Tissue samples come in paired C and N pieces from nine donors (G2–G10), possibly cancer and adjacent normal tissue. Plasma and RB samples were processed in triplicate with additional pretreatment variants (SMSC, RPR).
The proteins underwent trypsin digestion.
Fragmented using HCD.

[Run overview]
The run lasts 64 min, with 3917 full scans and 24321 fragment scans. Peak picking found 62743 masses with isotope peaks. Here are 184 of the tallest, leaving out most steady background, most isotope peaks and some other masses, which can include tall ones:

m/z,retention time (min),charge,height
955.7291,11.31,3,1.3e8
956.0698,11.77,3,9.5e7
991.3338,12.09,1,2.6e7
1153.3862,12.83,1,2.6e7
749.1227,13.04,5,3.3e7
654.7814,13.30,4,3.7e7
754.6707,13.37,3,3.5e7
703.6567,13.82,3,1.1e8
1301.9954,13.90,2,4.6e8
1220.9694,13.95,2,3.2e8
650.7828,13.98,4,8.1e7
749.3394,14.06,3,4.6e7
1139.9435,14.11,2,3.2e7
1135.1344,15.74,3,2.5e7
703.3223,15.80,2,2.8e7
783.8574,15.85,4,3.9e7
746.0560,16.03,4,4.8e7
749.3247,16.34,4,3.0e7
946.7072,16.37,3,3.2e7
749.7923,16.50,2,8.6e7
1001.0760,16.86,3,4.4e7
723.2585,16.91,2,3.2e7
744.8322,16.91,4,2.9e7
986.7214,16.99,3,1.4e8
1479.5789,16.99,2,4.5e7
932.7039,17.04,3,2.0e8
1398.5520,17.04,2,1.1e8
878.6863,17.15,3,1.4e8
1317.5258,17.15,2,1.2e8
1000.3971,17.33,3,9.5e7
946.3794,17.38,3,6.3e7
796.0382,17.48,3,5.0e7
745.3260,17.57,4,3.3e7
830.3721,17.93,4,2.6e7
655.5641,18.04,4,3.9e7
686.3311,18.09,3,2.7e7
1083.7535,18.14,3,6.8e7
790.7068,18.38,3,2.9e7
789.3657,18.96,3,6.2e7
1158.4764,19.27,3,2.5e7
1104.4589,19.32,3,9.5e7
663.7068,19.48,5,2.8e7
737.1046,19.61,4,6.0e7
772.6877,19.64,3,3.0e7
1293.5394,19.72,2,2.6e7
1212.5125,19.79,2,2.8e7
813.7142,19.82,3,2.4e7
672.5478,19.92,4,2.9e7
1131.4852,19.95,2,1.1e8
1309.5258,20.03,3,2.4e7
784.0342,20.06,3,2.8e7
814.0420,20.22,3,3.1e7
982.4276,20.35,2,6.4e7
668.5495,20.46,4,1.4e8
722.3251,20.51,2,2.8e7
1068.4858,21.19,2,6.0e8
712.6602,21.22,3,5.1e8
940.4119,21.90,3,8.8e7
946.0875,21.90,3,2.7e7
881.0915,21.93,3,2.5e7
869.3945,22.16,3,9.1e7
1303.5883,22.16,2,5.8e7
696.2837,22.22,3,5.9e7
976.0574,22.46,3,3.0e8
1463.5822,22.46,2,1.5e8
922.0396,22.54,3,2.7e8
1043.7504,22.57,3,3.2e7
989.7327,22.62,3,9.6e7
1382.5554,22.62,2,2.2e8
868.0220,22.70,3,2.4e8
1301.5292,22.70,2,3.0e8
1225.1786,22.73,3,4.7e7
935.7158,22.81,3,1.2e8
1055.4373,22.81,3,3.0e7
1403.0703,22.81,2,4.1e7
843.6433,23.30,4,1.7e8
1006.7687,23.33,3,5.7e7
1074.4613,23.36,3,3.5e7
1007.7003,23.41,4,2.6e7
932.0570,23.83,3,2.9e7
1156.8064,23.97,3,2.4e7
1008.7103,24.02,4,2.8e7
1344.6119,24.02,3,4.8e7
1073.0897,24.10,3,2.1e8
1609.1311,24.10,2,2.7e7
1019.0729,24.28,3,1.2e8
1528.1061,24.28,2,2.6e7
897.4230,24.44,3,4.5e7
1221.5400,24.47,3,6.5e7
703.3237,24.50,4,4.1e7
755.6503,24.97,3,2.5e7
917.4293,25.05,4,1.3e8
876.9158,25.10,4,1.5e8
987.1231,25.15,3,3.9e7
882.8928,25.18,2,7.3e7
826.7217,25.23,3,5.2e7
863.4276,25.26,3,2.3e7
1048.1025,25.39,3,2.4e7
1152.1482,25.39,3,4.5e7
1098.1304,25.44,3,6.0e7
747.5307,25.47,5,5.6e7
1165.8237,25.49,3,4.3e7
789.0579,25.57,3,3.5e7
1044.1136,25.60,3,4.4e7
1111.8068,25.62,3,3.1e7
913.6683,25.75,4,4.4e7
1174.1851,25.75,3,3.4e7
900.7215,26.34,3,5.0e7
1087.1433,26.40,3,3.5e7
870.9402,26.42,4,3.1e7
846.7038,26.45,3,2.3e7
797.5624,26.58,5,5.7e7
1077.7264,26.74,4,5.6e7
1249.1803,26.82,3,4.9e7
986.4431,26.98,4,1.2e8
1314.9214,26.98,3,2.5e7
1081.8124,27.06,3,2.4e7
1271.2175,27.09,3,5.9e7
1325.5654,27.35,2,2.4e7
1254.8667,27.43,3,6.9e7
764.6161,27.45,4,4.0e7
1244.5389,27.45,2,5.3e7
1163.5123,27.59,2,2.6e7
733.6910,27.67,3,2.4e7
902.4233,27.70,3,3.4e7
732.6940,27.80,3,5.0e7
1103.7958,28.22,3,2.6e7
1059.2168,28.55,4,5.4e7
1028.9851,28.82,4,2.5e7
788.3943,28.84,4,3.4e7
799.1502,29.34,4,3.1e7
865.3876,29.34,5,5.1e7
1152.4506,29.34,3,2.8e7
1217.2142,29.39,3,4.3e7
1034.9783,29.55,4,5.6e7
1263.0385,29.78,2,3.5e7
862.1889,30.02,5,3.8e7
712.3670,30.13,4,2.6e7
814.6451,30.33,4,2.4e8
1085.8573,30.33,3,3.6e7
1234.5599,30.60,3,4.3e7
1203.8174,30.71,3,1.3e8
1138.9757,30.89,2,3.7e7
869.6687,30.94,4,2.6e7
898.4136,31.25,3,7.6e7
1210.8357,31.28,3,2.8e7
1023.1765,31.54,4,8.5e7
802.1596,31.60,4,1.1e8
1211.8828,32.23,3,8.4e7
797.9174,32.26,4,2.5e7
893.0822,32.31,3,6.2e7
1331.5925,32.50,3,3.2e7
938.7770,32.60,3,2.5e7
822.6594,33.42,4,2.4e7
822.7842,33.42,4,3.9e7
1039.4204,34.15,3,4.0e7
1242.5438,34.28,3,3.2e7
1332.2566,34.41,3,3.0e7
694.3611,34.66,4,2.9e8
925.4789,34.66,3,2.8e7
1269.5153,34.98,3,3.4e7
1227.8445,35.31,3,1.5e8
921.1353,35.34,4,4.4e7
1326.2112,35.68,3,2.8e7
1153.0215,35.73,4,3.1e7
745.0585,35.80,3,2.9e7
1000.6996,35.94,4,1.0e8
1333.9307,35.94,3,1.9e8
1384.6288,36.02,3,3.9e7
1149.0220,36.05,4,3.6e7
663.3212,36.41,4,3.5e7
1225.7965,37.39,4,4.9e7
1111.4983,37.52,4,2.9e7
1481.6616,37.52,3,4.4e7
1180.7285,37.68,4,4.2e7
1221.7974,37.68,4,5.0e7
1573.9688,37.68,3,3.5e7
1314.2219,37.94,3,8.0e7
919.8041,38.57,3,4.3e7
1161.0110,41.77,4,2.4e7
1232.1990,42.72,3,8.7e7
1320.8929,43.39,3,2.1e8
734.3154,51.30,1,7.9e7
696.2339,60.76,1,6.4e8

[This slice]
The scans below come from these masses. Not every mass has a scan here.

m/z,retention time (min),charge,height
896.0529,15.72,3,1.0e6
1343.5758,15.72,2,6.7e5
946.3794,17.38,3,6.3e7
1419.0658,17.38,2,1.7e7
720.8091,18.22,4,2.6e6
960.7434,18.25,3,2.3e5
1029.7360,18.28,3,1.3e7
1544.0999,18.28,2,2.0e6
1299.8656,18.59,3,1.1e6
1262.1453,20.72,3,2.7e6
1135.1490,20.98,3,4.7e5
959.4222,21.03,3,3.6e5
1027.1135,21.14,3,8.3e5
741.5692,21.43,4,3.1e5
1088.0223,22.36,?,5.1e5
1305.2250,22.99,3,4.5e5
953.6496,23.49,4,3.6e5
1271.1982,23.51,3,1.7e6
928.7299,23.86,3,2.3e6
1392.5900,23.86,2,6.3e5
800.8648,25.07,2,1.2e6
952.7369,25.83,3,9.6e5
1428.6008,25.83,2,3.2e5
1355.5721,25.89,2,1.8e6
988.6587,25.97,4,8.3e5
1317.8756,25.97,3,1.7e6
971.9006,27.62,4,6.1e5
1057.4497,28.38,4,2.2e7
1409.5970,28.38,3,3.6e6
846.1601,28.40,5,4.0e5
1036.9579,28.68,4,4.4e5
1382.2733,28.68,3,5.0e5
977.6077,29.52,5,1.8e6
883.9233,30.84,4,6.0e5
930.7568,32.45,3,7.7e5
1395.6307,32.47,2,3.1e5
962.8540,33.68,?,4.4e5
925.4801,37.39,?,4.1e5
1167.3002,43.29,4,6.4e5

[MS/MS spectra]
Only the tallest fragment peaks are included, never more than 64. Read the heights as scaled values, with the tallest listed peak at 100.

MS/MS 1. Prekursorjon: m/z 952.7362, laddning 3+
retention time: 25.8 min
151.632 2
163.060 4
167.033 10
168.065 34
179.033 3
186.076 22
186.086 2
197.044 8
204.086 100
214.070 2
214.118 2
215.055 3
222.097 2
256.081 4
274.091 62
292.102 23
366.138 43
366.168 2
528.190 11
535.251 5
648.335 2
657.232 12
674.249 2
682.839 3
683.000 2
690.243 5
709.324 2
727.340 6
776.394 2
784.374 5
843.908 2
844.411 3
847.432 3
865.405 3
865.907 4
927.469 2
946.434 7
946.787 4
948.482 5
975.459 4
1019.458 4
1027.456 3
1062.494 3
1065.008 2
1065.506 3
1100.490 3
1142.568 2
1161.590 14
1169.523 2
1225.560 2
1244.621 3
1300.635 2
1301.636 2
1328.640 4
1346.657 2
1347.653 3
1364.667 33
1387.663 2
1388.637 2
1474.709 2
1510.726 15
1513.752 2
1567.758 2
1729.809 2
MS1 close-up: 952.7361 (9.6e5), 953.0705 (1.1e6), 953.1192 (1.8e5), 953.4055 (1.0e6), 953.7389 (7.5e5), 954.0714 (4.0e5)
Fragment assignments: 535.251 = y4+, 648.335 = y5+, 776.394 = y6+, 847.432 = y7+, 948.482 = y8+, 214.118 = b2+, 168.065 = ox HexNAc-2H2O, 186.076 = ox HexNAc-H2O, 204.086 = ox HexNAc, 274.091 = ox NeuAc-H2O, 292.102 = ox NeuAc, 366.138 = ox HexHexNAc, 528.190 = ox Hex2HexNAc, 657.232 = ox HexHexNAcNeuAc, 682.839 = Y1++, 784.374 = Y2++, 865.405 = Y3++, 946.434 = Y4++, 1027.456 = Y5++, 1161.590 = Y0+, 1364.667 = Y1+, 1510.726 = Y1+Fuc+, 1567.758 = Y2+, 1729.809 = Y3+, 865.907 = Y3++ iso1
Suggested sequence: N[+1694.6027]VTAQIC[+57.0215]IDK
Certainty: good, 90%

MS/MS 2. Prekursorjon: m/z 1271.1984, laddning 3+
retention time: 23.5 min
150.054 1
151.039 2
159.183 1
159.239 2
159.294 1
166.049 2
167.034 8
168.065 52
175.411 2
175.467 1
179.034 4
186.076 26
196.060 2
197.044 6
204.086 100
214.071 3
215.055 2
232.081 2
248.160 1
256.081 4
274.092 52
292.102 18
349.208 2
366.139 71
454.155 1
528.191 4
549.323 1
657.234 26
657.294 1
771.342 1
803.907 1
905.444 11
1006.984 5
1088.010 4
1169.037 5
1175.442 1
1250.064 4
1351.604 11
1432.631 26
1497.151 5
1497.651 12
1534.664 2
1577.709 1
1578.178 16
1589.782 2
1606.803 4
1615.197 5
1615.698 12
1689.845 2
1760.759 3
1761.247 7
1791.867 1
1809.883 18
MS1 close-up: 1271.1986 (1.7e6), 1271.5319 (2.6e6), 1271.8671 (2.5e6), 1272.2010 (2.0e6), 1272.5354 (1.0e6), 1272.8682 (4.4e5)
Fragment assignments: 248.160 = y2+, 349.208 = y3+, 549.323 = y5+, 657.294 = b6+, 771.342 = b7+, 168.065 = ox HexNAc-2H2O, 186.076 = ox HexNAc-H2O, 204.086 = ox HexNAc, 274.092 = ox NeuAc-H2O, 292.102 = ox NeuAc, 366.139 = ox HexHexNAc, 528.191 = ox Hex2HexNAc, 657.234 = ox HexHexNAcNeuAc, 803.907 = Y0++, 905.444 = Y1++, 1006.984 = Y2++, 1088.010 = Y3++, 1169.037 = Y4++, 1250.064 = Y5++, 1606.803 = Y0+, 1809.883 = Y1+
Suggested sequence: FVEGSHN[+2204.7724]STVSLTTK
Certainty: good, 90%

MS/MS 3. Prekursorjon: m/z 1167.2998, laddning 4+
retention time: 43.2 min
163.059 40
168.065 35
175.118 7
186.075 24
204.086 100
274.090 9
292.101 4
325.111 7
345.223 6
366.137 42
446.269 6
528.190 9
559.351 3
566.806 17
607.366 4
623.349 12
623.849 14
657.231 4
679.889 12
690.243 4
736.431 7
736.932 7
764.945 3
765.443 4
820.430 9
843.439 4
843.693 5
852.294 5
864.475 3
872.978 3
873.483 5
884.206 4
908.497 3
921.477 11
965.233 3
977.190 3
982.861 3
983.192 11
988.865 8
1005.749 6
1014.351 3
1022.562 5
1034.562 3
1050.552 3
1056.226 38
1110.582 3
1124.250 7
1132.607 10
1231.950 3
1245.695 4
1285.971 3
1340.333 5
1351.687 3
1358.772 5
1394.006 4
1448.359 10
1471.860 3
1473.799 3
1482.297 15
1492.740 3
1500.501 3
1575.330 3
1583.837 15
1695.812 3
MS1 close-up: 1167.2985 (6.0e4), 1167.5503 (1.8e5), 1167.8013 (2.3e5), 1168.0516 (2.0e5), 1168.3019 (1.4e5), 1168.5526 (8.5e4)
Fragment assignments: 175.118 = y1+, 345.223 = y3+, 446.269 = y4+, 559.351 = y5+, 820.430 = y7+, 921.477 = y8+, 1034.562 = y9+, 1492.740 = y14+, 607.366 = b5+, 1132.607 = b10+, 566.806 = b10++, 1245.695 = b11+, 623.349 = b11++, 1358.772 = b12+, 679.889 = b12++, 1471.860 = b13+, 736.431 = b13++, 764.945 = b14++, 872.978 = b16++, 908.497 = b17++, 168.065 = ox HexNAc-2H2O, 186.075 = ox HexNAc-H2O, 204.086 = ox HexNAc, 366.137 = ox HexHexNAc, 528.190 = ox Hex2HexNAc, 1056.226 = Y1+++, 1231.950 = Y4+++, 1285.971 = Y5+++, 1482.297 = Y0++, 1583.837 = Y1++, 623.849 = b11++ iso1, 736.932 = b13++ iso1, 765.443 = b14++ iso1, 873.483 = b16++ iso1
Suggested sequence: LSLHRPALEDLLLGSEANLTC[+57.0215]TLTGLR carrying about 1703 Da of N-glycan of unsettled composition
Certainty: good, 90%

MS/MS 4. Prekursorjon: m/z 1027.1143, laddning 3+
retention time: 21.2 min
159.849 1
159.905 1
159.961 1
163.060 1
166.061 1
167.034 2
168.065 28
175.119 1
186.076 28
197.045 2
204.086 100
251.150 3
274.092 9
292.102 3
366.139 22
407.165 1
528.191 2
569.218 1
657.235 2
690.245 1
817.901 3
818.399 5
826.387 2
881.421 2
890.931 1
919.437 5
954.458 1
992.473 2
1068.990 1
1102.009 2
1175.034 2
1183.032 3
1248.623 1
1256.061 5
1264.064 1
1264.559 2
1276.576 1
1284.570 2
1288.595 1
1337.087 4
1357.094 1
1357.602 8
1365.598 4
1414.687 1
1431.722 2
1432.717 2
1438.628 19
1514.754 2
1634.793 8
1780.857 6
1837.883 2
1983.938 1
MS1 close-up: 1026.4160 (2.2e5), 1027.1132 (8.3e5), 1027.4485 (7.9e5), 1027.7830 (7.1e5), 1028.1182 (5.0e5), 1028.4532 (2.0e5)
Fragment assignments: 175.119 = y1+, 826.387 = y6+, 251.150 = b2+, 168.065 = ox HexNAc-2H2O, 186.076 = ox HexNAc-H2O, 204.086 = ox HexNAc, 366.139 = ox HexHexNAc, 528.191 = ox Hex2HexNAc, 817.901 = Y1++, 890.931 = Y1+Fuc++, 919.437 = Y2++, 992.473 = Y2+Fuc++, 1431.722 = Y0+, 1634.793 = Y1+, 1780.857 = Y1+Fuc+, 1837.883 = Y2+, 1983.938 = Y2+Fuc+, 818.399 = Y1++ iso1, 1432.717 = Y0+ iso1
Suggested sequence: IHQNITYQVC[+57.0215]R, glycosylated (about 1648 Da of glycan, composition uncertain)
Certainty: good, 90%

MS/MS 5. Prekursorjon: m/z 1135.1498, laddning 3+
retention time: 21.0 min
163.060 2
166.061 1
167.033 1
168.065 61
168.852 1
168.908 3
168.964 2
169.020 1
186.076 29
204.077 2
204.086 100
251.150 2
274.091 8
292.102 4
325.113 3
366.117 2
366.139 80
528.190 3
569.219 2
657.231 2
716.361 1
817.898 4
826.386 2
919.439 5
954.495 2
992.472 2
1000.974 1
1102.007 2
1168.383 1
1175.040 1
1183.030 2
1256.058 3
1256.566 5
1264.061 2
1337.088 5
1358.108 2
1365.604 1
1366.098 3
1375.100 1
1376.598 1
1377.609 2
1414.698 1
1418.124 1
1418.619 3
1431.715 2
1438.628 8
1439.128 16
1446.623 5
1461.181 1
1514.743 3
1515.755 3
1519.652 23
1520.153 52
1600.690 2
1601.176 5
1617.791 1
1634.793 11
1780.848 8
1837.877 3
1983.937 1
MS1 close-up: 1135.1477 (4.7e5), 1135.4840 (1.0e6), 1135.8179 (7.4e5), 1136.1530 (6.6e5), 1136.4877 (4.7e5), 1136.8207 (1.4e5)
Fragment assignments: 826.386 = y6+, 251.150 = b2+, 168.065 = ox HexNAc-2H2O, 186.076 = ox HexNAc-H2O, 204.086 = ox HexNAc, 366.139 = ox HexHexNAc, 528.190 = ox Hex2HexNAc, 716.361 = Y0++, 817.898 = Y1++, 919.439 = Y2++, 992.472 = Y2+Fuc++, 1431.715 = Y0+, 1634.793 = Y1+, 1780.848 = Y1+Fuc+, 1837.877 = Y2+, 1983.937 = Y2+Fuc+
Suggested sequence: IHQNITYQVC[+57.0215]R carrying about 1972 Da of N-glycan of unsettled composition
Certainty: good, 90%

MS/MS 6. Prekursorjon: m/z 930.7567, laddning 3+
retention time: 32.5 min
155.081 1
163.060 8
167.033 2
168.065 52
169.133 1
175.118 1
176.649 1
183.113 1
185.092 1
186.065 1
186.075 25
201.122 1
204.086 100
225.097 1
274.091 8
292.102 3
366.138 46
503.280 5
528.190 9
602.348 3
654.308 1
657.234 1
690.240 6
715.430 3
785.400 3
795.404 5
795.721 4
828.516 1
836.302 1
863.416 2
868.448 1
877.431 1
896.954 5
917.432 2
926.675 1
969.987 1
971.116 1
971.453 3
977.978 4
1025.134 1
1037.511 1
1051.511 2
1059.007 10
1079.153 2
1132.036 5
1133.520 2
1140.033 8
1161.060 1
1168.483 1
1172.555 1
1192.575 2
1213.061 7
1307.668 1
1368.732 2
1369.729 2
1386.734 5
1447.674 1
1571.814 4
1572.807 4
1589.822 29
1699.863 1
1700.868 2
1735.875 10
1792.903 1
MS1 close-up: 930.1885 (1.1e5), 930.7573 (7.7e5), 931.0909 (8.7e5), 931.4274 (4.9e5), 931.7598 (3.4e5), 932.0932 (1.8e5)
Fragment assignments: 503.280 = y4+, 602.348 = y5+, 715.430 = y6+, 828.516 = y7+, 785.400 = b7+, 654.308 = b6-H2O+, 201.122 = a2+, 168.065 = ox HexNAc-2H2O, 186.075 = ox HexNAc-H2O, 204.086 = ox HexNAc, 366.138 = ox HexHexNAc, 528.190 = ox Hex2HexNAc, 868.448 = Y1+Fuc++, 896.954 = Y2++, 969.987 = Y2+Fuc++, 977.978 = Y3++, 1059.007 = Y4++, 1140.033 = Y5++, 1386.734 = Y0+, 1589.822 = Y1+, 1735.875 = Y1+Fuc+, 1792.903 = Y2+
Suggested sequence: EVNDTLLVNELK, glycosylated (about 1404 Da of glycan, composition uncertain)
Certainty: good, 90%

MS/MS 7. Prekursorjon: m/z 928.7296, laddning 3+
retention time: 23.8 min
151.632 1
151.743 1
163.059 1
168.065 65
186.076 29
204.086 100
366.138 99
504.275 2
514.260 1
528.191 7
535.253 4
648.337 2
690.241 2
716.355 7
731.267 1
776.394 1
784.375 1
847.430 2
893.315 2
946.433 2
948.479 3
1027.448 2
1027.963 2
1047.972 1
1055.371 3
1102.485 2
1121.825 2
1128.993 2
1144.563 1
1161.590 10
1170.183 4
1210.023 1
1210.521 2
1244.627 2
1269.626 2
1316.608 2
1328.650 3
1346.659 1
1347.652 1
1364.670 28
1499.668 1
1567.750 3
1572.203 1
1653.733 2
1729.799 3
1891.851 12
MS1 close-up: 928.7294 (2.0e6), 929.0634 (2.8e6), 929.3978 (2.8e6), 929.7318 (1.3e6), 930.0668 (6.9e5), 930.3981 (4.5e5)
Fragment assignments: 535.253 = y4+, 648.337 = y5+, 776.394 = y6+, 847.430 = y7+, 948.479 = y8+, 514.260 = b5+, 168.065 = ox HexNAc-2H2O, 186.076 = ox HexNAc-H2O, 204.086 = ox HexNAc, 366.138 = ox HexHexNAc, 528.191 = ox Hex2HexNAc, 784.375 = Y2++, 946.433 = Y4++, 1027.448 = Y5++, 1161.590 = Y0+, 1364.670 = Y1+, 1567.750 = Y2+, 1729.799 = Y3+, 1891.851 = Y4+
Suggested sequence: N[+1622.5816]VTAQIC[+57.0215]IDK
Certainty: good, 90%

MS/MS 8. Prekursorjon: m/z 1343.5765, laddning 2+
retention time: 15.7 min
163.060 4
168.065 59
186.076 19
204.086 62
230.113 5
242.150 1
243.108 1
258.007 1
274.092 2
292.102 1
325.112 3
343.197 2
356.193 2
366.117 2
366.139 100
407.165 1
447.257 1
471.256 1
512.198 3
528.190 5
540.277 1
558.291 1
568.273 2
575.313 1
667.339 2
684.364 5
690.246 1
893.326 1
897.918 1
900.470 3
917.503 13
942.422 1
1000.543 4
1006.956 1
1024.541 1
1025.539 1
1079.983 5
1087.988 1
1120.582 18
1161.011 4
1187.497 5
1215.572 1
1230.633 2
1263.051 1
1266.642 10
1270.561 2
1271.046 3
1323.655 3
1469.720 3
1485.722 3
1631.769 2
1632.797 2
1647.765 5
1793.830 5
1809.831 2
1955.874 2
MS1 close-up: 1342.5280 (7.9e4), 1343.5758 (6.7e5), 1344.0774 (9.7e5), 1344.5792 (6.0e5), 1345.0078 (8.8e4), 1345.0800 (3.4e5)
Fragment assignments: 447.257 = y4+, 575.313 = y5+, 230.113 = b2+, 343.197 = b3+, 471.256 = b4+, 684.364 = b6+, 558.291 = y5-NH3+, 568.273 = b5-NH3+, 667.339 = b6-NH3+, 168.065 = ox HexNAc-2H2O, 186.076 = ox HexNAc-H2O, 204.086 = ox HexNAc, 366.139 = ox HexHexNAc, 512.198 = ox HexHexNAcFuc, 528.190 = ox Hex2HexNAc, 917.503 = Y0+, 1120.582 = Y1+, 1266.642 = Y1+Fuc+, 1323.655 = Y2+, 1469.720 = Y2+Fuc+, 1485.722 = Y3+, 1647.765 = Y4+, 1809.831 = Y5+, 242.150 = internal-QI, 243.108 = internal-QN, 356.193 = internal-IQN
Suggested sequence: TQIQNVSK carrying about 1769 Da of N-glycan of unsettled composition
Certainty: good, 90%

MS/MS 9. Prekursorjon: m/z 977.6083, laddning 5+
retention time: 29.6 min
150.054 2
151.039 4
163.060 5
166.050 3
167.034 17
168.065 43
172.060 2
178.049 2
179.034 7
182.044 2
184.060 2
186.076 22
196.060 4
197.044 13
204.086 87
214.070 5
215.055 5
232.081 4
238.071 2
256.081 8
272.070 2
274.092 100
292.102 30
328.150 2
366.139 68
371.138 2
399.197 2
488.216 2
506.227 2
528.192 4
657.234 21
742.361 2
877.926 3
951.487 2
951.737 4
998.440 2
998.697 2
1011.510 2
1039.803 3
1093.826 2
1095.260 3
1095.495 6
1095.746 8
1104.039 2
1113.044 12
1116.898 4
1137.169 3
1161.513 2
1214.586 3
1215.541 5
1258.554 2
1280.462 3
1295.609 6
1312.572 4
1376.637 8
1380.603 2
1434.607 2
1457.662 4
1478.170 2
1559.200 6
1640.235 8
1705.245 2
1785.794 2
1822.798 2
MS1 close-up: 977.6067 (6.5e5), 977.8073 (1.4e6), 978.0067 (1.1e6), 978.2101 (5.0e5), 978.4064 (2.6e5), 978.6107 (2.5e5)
Fragment assignments: nothing assigned
Suggested sequence: not identified

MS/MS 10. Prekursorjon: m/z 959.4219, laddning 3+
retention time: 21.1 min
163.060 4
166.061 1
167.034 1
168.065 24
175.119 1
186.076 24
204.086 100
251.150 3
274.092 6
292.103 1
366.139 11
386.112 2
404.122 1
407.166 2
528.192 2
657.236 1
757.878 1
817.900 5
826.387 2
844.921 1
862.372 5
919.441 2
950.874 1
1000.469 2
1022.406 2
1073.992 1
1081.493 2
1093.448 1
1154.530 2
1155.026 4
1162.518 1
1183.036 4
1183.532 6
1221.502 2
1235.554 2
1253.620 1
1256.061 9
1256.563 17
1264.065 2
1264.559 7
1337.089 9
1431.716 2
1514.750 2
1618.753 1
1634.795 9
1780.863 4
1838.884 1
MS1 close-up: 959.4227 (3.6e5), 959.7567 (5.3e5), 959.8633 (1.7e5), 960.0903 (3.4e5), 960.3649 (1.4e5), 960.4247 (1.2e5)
Fragment assignments: 175.119 = y1+, 826.387 = y6+, 251.150 = b2+, 168.065 = ox HexNAc-2H2O, 186.076 = ox HexNAc-H2O, 204.086 = ox HexNAc, 366.139 = ox HexHexNAc, 528.192 = ox Hex2HexNAc, 817.900 = Y1++, 919.441 = Y2++, 1000.469 = Y3++, 1081.493 = Y4++, 1162.518 = Y5++, 1431.716 = Y0+, 1634.795 = Y1+, 1780.863 = Y1+Fuc+
Suggested sequence: IHQNITYQVC[+57.0215]R, glycosylated (about 1445 Da of glycan, composition uncertain)
Certainty: good, 90%

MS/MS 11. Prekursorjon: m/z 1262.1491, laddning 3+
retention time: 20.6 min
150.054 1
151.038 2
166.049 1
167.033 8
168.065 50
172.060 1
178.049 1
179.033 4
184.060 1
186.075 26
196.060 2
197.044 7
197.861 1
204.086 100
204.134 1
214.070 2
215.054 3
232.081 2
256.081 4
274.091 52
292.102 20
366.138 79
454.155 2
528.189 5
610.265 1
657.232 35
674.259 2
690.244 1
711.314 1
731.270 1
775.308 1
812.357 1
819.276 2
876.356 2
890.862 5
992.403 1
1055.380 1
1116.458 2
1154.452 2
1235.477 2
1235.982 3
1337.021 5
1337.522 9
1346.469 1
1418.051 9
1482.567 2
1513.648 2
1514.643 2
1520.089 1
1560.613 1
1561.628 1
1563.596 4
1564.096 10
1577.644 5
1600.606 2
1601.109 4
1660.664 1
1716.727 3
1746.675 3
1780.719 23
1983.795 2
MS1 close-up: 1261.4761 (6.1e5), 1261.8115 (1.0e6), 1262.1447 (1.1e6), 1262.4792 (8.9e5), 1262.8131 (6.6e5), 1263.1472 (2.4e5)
Fragment assignments: 204.134 = y2+, 674.259 = y5+, 775.308 = y6+, 876.356 = y7+, 610.265 = y5-CH4SO+, 711.314 = y6-CH4SO+, 812.357 = y7-CH4SO+, 168.065 = ox HexNAc-2H2O, 186.075 = ox HexNAc-H2O, 204.086 = ox HexNAc, 274.091 = ox NeuAc-H2O, 292.102 = ox NeuAc, 366.138 = ox HexHexNAc, 528.189 = ox Hex2HexNAc, 657.232 = ox HexHexNAcNeuAc, 890.862 = Y1++, 992.403 = Y2++, 1154.452 = Y4++, 1235.477 = Y5++, 1577.644 = Y0+, 1780.719 = Y1+, 1983.795 = Y2+, 1235.982 = Y5++ iso1
Suggested sequence: ISEEN[+2204.7724]ETTC[+57.0215]YM[+15.9949]GK via the M+2 peak
Certainty: good, 90%

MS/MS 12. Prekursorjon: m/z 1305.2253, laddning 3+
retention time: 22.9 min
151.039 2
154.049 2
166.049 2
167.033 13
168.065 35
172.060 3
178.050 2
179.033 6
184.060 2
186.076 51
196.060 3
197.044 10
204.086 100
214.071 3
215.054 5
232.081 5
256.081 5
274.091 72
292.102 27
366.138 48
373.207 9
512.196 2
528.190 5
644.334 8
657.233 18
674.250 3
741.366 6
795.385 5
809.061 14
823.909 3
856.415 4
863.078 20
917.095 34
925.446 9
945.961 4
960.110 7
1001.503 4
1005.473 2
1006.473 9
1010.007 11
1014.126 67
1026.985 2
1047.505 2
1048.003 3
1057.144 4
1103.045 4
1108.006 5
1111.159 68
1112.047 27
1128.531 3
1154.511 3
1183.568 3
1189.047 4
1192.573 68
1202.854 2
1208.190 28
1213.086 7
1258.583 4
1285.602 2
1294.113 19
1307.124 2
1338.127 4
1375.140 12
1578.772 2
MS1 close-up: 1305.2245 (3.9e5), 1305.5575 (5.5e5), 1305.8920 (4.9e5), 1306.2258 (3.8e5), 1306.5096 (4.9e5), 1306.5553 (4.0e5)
Fragment assignments: nothing assigned
Suggested sequence: not identified

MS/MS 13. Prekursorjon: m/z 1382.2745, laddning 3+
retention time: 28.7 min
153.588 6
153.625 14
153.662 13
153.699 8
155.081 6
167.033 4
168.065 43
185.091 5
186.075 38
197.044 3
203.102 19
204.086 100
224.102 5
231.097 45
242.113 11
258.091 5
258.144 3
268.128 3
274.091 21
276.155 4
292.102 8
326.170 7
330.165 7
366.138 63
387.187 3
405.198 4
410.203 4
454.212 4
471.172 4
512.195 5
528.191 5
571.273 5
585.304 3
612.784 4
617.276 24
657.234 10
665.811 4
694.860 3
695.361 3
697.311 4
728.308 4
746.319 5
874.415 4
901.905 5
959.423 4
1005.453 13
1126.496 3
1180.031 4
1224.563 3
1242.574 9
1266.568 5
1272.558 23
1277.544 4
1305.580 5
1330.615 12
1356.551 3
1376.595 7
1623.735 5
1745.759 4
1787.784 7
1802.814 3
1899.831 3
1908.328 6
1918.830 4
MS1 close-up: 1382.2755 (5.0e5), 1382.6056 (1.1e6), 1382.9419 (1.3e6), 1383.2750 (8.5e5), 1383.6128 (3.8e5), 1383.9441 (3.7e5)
Fragment assignments: 276.155 = y2+, 405.198 = y3+, 203.102 = y3++, 617.276 = y5+, 746.319 = y6+, 874.415 = y7+, 1005.453 = y8+, 1330.615 = y11+, 665.811 = y11++, 1802.814 = y15+, 901.905 = y15++, 959.423 = y16++, 1180.031 = y21++, 1787.784 = y33++, 1908.328 = y36++, 1272.558 = y36+++, 1305.580 = y37+++, 231.097 = b2+, 330.165 = b3+, 571.273 = b6+, 258.144 = y2-H2O+, 387.187 = y3-H2O+, 728.308 = y6-H2O+, 1899.831 = y16-H2O+, 1376.595 = p-NH3+++, 224.102 = internal-PGS-H2O, 242.113 = internal-PGS, 326.170 = internal-EVP, 410.203 = internal-PGSPA, 471.172 = internal-EPDE, 585.304 = internal-PLDMK
Suggested sequence: TEVPGSPAGTEGNC[+57.0215]QEATGPSTVDTQNEPLDMKEPDEEK
Certainty: good, 90%

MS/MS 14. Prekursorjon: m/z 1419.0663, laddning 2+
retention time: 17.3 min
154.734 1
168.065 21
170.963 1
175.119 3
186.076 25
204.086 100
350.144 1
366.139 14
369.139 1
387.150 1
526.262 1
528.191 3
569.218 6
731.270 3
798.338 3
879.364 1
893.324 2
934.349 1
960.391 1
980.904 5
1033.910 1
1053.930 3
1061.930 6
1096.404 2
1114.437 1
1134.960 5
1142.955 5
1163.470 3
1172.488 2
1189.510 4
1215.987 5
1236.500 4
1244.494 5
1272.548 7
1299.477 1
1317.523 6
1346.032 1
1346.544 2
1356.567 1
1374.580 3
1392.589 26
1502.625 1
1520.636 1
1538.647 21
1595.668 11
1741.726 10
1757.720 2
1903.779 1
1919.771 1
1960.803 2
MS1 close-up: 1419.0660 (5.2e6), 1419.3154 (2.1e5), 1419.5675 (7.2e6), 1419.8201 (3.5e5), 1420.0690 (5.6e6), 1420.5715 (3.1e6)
Fragment assignments: 175.119 = y1+, 526.262 = y4+, 387.150 = b3+, 369.139 = b3-H2O+, 168.065 = ox HexNAc-2H2O, 186.076 = ox HexNAc-H2O, 204.086 = ox HexNAc, 366.139 = ox HexHexNAc, 528.191 = ox Hex2HexNAc, 798.338 = Y2++, 879.364 = Y3++, 960.391 = Y4++, 1189.510 = Y0+, 1392.589 = Y1+, 1538.647 = Y1+Fuc+, 1595.668 = Y2+, 1741.726 = Y2+Fuc+, 1757.720 = Y3+, 1919.771 = Y4+
Suggested sequence: EEQYN[+1647.6132]STYR
Certainty: good, 90%

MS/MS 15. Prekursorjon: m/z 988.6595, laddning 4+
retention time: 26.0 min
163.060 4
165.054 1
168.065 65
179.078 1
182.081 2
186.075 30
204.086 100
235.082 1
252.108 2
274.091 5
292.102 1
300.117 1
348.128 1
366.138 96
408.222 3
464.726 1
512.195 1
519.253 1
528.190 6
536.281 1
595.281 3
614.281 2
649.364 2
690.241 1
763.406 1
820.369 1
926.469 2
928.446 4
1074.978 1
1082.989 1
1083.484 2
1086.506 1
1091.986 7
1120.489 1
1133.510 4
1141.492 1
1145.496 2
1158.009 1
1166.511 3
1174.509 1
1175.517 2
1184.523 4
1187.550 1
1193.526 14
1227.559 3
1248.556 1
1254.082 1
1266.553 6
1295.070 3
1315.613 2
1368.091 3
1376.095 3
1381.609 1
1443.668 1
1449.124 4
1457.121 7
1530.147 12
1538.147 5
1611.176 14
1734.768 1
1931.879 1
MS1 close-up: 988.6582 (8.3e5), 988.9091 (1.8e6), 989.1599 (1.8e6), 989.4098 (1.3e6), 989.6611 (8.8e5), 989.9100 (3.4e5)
Fragment assignments: 408.222 = y4+, 536.281 = y5+, 649.364 = y6+, 763.406 = y7+, 926.469 = y8+, 1086.506 = y9+, 1187.550 = y10+, 1315.613 = y11+, 1443.668 = y12+, 1931.879 = y16+, 252.108 = b2+, 519.253 = y5-NH3+, 235.082 = b2-NH3+, 168.065 = ox HexNAc-2H2O, 186.075 = ox HexNAc-H2O, 204.086 = ox HexNAc, 366.138 = ox HexHexNAc, 512.195 = ox HexHexNAcFuc, 528.190 = ox Hex2HexNAc, 1091.986 = Y0++, 1193.526 = Y1++, 1266.553 = Y1+Fuc++, 1295.070 = Y2++, 1368.091 = Y2+Fuc++, 1376.095 = Y3++, 1457.121 = Y4++, 1538.147 = Y5++
Suggested sequence: NHTC[+57.0215]NLQQTC[+57.0215]YNLQGGFK plus an N-glycan near 1769 Da; its composition is open
Certainty: good, 90%

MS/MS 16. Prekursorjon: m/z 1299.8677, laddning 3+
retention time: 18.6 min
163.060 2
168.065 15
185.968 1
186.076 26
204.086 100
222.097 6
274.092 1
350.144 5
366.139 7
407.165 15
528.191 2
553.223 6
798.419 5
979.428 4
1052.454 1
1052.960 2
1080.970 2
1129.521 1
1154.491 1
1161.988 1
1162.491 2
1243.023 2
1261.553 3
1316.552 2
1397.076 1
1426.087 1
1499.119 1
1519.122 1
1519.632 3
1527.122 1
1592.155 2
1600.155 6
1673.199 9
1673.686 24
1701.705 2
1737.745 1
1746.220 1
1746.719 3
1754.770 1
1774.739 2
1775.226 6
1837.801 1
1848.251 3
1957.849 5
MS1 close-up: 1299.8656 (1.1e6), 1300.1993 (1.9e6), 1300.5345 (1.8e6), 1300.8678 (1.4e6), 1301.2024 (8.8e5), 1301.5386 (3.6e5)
Fragment assignments: nothing assigned
Suggested sequence: no confident match

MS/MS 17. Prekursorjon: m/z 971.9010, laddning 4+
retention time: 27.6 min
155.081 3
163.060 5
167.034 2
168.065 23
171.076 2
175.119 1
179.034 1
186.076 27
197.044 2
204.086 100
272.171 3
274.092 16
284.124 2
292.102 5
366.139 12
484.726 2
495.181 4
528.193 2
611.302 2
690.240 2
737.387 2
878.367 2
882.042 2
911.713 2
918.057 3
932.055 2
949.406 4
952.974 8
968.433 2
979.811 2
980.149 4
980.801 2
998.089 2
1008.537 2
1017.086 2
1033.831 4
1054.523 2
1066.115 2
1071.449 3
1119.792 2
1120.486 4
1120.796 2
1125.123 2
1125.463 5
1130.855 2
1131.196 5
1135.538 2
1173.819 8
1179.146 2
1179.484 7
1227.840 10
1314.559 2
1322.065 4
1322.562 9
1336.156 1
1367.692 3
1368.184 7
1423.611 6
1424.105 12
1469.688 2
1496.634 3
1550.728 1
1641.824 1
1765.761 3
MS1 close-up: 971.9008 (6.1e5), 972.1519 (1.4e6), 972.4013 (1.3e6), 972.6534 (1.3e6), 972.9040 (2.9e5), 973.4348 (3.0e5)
Fragment assignments: nothing assigned
Suggested sequence: no reliable match

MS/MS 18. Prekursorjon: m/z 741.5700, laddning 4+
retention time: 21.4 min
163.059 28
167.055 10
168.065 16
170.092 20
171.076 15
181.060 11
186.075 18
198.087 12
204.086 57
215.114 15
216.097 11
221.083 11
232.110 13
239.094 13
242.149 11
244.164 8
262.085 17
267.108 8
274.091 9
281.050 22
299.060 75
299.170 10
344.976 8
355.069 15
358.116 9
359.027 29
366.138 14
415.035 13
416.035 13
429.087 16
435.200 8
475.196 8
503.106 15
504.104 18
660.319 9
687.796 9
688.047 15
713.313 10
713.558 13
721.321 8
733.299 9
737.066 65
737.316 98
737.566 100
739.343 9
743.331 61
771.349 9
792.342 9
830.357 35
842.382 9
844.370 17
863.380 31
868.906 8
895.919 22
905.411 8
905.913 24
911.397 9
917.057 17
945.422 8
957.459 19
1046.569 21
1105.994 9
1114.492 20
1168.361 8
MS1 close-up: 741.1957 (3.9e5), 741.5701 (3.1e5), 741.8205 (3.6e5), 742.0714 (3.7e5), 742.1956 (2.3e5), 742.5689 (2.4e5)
Fragment assignments: 435.200 = y3+, 743.331 = y6+, 844.370 = y7+, 957.459 = y8+, 660.319 = y11++, 945.422 = y15++, 1114.492 = y19++, 792.342 = y20+++, 830.357 = y21+++, 863.380 = y22+++, 687.796 = y23++++, 216.097 = b3+, 475.196 = b5+, 1105.994 = y19-NH3++, 198.087 = b3-H2O+, 358.116 = b4-H2O+, 737.066 = p-H2O++++, 737.316 = p-NH3++++, 688.047 = y23++++ iso1, 737.566 = p-NH3++++ iso1
Suggested sequence: GGTC[+57.0215]VNM[+15.9949]PSGPHC[+57.0215]LC[+57.0215]PQHLTGNHC[+57.0215]QK
Certainty: good, 90%

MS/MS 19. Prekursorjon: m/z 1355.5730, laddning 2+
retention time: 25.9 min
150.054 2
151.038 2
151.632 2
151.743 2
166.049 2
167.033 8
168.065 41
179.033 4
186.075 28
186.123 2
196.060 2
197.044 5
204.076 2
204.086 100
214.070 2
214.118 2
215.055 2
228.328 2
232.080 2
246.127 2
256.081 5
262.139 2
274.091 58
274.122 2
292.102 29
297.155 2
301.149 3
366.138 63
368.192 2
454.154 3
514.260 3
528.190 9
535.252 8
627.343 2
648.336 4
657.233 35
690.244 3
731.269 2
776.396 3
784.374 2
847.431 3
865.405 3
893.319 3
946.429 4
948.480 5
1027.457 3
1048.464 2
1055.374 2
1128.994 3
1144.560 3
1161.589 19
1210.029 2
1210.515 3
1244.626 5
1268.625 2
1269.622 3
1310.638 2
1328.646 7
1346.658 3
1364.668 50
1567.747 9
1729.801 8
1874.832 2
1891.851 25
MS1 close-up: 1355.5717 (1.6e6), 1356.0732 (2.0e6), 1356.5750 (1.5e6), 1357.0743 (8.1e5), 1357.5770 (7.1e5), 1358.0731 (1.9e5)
Fragment assignments: 262.139 = y2+, 535.252 = y4+, 648.336 = y5+, 776.396 = y6+, 847.431 = y7+, 948.480 = y8+, 214.118 = b2+, 514.260 = b5+, 627.343 = b6+, 297.155 = b3-H2O+, 368.192 = b4-H2O+, 186.123 = a2+, 168.065 = ox HexNAc-2H2O, 186.075 = ox HexNAc-H2O, 204.086 = ox HexNAc, 274.091 = ox NeuAc-H2O, 292.102 = ox NeuAc, 366.138 = ox HexHexNAc, 528.190 = ox Hex2HexNAc, 657.233 = ox HexHexNAcNeuAc, 784.374 = Y2++, 865.405 = Y3++, 946.429 = Y4++, 1027.457 = Y5++, 1161.589 = Y0+, 1364.668 = Y1+, 1567.747 = Y2+, 1729.801 = Y3+, 1891.851 = Y4+, 246.127 = internal-IC[+57.0215]-CO, 274.122 = internal-IC[+57.0215], 301.149 = internal-TAQ
Suggested sequence: N[+1548.5448]VTAQIC[+57.0215]IDK
Certainty: good, 90%

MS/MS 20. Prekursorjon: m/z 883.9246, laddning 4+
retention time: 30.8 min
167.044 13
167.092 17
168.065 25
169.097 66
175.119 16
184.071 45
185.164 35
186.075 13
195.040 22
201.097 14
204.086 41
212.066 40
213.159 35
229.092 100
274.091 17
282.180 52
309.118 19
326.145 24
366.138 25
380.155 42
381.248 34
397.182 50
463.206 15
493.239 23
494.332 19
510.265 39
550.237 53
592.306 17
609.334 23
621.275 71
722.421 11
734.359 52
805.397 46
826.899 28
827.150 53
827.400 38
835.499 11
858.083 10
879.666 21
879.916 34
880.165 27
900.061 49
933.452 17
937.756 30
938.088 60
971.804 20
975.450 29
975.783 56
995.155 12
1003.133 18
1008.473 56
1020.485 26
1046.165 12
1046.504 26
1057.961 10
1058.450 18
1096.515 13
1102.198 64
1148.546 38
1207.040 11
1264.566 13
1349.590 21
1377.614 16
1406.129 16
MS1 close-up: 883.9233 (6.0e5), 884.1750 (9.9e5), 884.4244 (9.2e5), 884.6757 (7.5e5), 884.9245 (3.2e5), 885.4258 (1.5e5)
Fragment assignments: 175.119 = y1+, 463.206 = y3+, 550.237 = y4+, 621.275 = y5+, 734.359 = y6+, 805.397 = y7+, 933.452 = y8+, 1020.485 = y9+, 1148.546 = y11+, 1377.614 = y13+, 1057.961 = y18++, 1207.040 = y21++, 1349.590 = y24++, 900.061 = y24+++, 1406.129 = y25++, 937.756 = y25+++, 975.450 = y26+++, 1008.473 = y27+++, 1046.165 = y28+++, 1102.198 = y30+++, 826.899 = y30++++, 229.092 = b2+, 326.145 = b3+, 397.182 = b4+, 510.265 = b5+, 609.334 = b6+, 722.421 = b7+, 835.499 = b8+, 995.155 = b28+++, 212.066 = b2-NH3+, 309.118 = b3-NH3+, 380.155 = b4-NH3+, 493.239 = b5-NH3+, 592.306 = b6-NH3+, 201.097 = a2+, 879.666 = p-NH3++++, 169.097 = internal-PA, 185.164 = internal-IV-CO, 213.159 = internal-IV, 282.180 = internal-PAI, 381.248 = internal-PAIV, 494.332 = internal-PAIVI, 827.150 = y30++++ iso1, 827.400 = y30++++ iso2, 879.916 = p-NH3++++ iso1, 880.165 = p-NH3++++ iso2, 938.088 = y25+++ iso1, 975.783 = y26+++ iso1, 1046.504 = y28+++ iso1
Suggested sequence: NNPAIVIIGNNGQIH[+57.0215]YDHQNDGASQALASC[+57.0215]QR
Certainty: speculative, 35%
Close rivals: NNPAIVIIGNNGQIHYDH[+57.0215]QNDGASQALASC[+57.0215]QR [speculative, 35%]; NNPAIVIIGNNGQIHYD[+57.0215]HQNDGASQALASC[+57.0215]QR [speculative, 5%]; something else [speculative, 25%]

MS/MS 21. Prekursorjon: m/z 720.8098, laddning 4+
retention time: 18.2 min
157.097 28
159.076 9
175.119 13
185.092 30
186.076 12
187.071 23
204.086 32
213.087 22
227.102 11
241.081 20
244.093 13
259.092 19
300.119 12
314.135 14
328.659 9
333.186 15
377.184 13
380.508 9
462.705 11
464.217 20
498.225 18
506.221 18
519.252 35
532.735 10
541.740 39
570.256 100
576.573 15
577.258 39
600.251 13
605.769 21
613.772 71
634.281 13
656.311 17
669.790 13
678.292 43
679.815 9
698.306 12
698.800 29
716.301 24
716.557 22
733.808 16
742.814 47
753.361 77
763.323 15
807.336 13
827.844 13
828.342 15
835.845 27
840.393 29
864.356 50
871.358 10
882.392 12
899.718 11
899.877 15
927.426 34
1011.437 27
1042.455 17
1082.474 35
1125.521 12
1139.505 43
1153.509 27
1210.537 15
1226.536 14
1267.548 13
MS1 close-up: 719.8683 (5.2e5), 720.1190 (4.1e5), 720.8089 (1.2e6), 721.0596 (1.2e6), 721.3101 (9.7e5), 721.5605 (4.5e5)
Fragment assignments: 175.119 = y1+, 333.186 = y3+, 519.252 = y5+, 656.311 = y6+, 328.659 = y6++, 840.393 = y8+, 927.426 = y9+, 464.217 = y9++, 1042.455 = y10+, 1139.505 = y11+, 570.256 = y11++, 380.508 = y11+++, 1226.536 = y12+, 613.772 = y12++, 678.292 = y13++, 742.814 = y14++, 807.336 = y15++, 835.845 = y16++, 864.356 = y17++, 576.573 = y17+++, 899.877 = y18++, 600.251 = y18+++, 185.092 = b2+, 314.135 = b3+, 882.392 = b8+, 1011.437 = b9+, 506.221 = b9++, 1082.474 = b10+, 541.740 = b10++, 1153.509 = b11+, 577.258 = b11++, 1210.537 = b12+, 605.769 = b12++, 1267.548 = b13+, 634.281 = b13++, 698.800 = b14++, 763.323 = b15++, 827.844 = b16++, 871.358 = b17++, 733.808 = y14-H2O++, 532.735 = b10-H2O++, 157.097 = a2+, 1125.521 = a11+, 716.301 = p-H2O++++, 716.557 = p-NH3++++, 159.076 = internal-AS, 187.071 = internal-EG, 213.087 = internal-PD, 227.102 = internal-PE, 241.081 = internal-EE-H2O, 244.093 = internal-GGE, 259.092 = internal-EE, 300.119 = internal-SPD, 828.342 = b16++ iso1
Suggested sequence: SPEGPREEEAAGGEEESPDSSPHGEASR
Certainty: firm, 98%

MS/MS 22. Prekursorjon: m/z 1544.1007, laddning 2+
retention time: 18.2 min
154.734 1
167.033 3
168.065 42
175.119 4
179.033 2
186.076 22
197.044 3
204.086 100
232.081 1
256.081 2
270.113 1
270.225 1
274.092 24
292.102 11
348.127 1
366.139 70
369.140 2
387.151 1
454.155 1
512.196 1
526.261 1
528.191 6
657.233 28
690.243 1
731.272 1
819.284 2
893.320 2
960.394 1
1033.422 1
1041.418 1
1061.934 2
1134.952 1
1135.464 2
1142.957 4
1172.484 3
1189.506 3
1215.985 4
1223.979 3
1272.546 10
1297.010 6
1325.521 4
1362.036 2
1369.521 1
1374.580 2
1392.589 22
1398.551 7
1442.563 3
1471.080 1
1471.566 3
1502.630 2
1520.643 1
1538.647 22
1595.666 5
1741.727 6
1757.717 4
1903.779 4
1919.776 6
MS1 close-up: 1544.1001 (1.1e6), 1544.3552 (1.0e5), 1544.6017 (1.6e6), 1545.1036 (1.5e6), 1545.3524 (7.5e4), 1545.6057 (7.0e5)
Fragment assignments: 175.119 = y1+, 526.261 = y4+, 387.151 = b3+, 369.140 = b3-H2O+, 168.065 = ox HexNAc-2H2O, 186.076 = ox HexNAc-H2O, 204.086 = ox HexNAc, 274.092 = ox NeuAc-H2O, 292.102 = ox NeuAc, 366.139 = ox HexHexNAc, 512.196 = ox HexHexNAcFuc, 528.191 = ox Hex2HexNAc, 657.233 = ox HexHexNAcNeuAc, 960.394 = Y4++, 1041.418 = Y5++, 1189.506 = Y0+, 1392.589 = Y1+, 1538.647 = Y1+Fuc+, 1595.666 = Y2+, 1741.727 = Y2+Fuc+, 1757.717 = Y3+, 1919.776 = Y4+
Suggested sequence: EEQYN[+1897.6821]STYR
Certainty: good, 90%

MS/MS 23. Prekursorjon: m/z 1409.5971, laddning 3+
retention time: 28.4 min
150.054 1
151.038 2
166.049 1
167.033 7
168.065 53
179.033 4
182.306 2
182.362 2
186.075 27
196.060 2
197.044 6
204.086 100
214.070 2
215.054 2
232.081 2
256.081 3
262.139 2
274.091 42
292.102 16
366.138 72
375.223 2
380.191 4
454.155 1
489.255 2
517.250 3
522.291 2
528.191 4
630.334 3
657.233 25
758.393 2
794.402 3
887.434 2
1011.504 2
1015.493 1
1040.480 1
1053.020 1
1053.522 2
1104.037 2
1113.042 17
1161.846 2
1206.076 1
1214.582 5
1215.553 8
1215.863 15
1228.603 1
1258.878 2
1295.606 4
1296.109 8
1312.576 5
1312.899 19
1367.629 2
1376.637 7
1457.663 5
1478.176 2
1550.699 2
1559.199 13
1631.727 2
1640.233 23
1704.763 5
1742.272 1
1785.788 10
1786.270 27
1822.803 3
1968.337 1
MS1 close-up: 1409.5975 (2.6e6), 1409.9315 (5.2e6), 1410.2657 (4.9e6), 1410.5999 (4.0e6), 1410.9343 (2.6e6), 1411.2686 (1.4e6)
Fragment assignments: 262.139 = y2+, 375.223 = y3+, 522.291 = y4+, 794.402 = y7+, 380.191 = b3+, 517.250 = b4+, 630.334 = b5+, 758.393 = b6+, 887.434 = b7+, 1015.493 = b8+, 1228.603 = b10+, 489.255 = a4+, 168.065 = ox HexNAc-2H2O, 186.075 = ox HexNAc-H2O, 204.086 = ox HexNAc, 274.091 = ox NeuAc-H2O, 292.102 = ox NeuAc, 366.138 = ox HexHexNAc, 528.191 = ox Hex2HexNAc, 657.233 = ox HexHexNAcNeuAc, 1011.504 = Y0++, 1113.042 = Y1++, 1214.582 = Y2++, 1295.606 = Y3++, 1376.637 = Y4++, 1457.663 = Y5++, 1296.109 = Y3++ iso1
Suggested sequence: ELHHLQEQN[+2204.7724]VSNAFLDK
Certainty: good, 90%

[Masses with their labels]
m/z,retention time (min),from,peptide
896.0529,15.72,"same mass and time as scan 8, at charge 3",TQIQNVSK plus an N-glycan near 1769 Da; its composition is open
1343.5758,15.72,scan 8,"TQIQNVSK with an N-glycan of about 1769 Da, composition not settled"
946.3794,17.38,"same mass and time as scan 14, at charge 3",EEQYN[+1647.6132]STYR
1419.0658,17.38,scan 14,EEQYN[+1647.6132]STYR
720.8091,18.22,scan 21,SPEGPREEEAAGGEEESPDSSPHGEASR
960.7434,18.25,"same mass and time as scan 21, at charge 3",SPEGPREEEAAGGEEESPDSSPHGEASR
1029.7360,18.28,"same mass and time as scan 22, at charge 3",EEQYN[+1897.6821]STYR
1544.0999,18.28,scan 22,EEQYN[+1897.6821]STYR
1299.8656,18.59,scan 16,unassigned
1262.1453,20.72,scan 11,ISEEN[+2204.7724]ETTC[+57.0215]YM[+15.9949]GK via the M+2 peak
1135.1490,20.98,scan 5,"IHQNITYQVC[+57.0215]R, glycosylated (about 1972 Da of glycan, composition uncertain)"
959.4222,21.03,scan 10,"IHQNITYQVC[+57.0215]R with an N-glycan of about 1445 Da, composition not settled"
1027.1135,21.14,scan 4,IHQNITYQVC[+57.0215]R plus an N-glycan near 1648 Da; its composition is open
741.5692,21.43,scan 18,GGTC[+57.0215]VNM[+15.9949]PSGPHC[+57.0215]LC[+57.0215]PQHLTGNHC[+57.0215]QK
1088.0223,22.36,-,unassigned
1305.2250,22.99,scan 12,unassigned
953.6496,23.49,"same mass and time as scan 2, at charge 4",FVEGSHN[+2204.7724]STVSLTTK
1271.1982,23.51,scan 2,FVEGSHN[+2204.7724]STVSLTTK
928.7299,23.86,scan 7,N[+1622.5816]VTAQIC[+57.0215]IDK
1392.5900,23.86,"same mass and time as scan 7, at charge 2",N[+1622.5816]VTAQIC[+57.0215]IDK
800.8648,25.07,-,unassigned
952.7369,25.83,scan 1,N[+1694.6027]VTAQIC[+57.0215]IDK
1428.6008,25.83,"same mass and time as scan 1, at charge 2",N[+1694.6027]VTAQIC[+57.0215]IDK
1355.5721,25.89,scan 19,N[+1548.5448]VTAQIC[+57.0215]IDK
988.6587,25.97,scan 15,NHTC[+57.0215]NLQQTC[+57.0215]YNLQGGFK plus an N-glycan near 1769 Da; its composition is open
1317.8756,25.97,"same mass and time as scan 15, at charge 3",NHTC[+57.0215]NLQQTC[+57.0215]YNLQGGFK carrying about 1769 Da of N-glycan of unsettled composition
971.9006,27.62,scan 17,unassigned
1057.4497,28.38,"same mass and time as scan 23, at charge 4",ELHHLQEQN[+2204.7724]VSNAFLDK
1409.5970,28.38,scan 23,ELHHLQEQN[+2204.7724]VSNAFLDK
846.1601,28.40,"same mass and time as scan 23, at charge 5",ELHHLQEQN[+2204.7724]VSNAFLDK
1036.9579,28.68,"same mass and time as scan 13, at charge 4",TEVPGSPAGTEGNC[+57.0215]QEATGPSTVDTQNEPLDMKEPDEEK
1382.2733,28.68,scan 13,TEVPGSPAGTEGNC[+57.0215]QEATGPSTVDTQNEPLDMKEPDEEK
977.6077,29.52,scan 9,unassigned
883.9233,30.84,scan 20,NNPAIVIIGNNGQIH[+57.0215]YDHQNDGASQALASC[+57.0215]QR (only a guess)
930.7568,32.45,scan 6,EVNDTLLVNELK carrying about 1404 Da of N-glycan of unsettled composition
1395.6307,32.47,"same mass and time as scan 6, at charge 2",EVNDTLLVNELK plus an N-glycan near 1404 Da; its composition is open
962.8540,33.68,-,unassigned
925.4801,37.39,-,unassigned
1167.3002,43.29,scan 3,LSLHRPALEDLLLGSEANLTC[+57.0215]TLTGLR carrying about 1703 Da of N-glycan of unsettled composition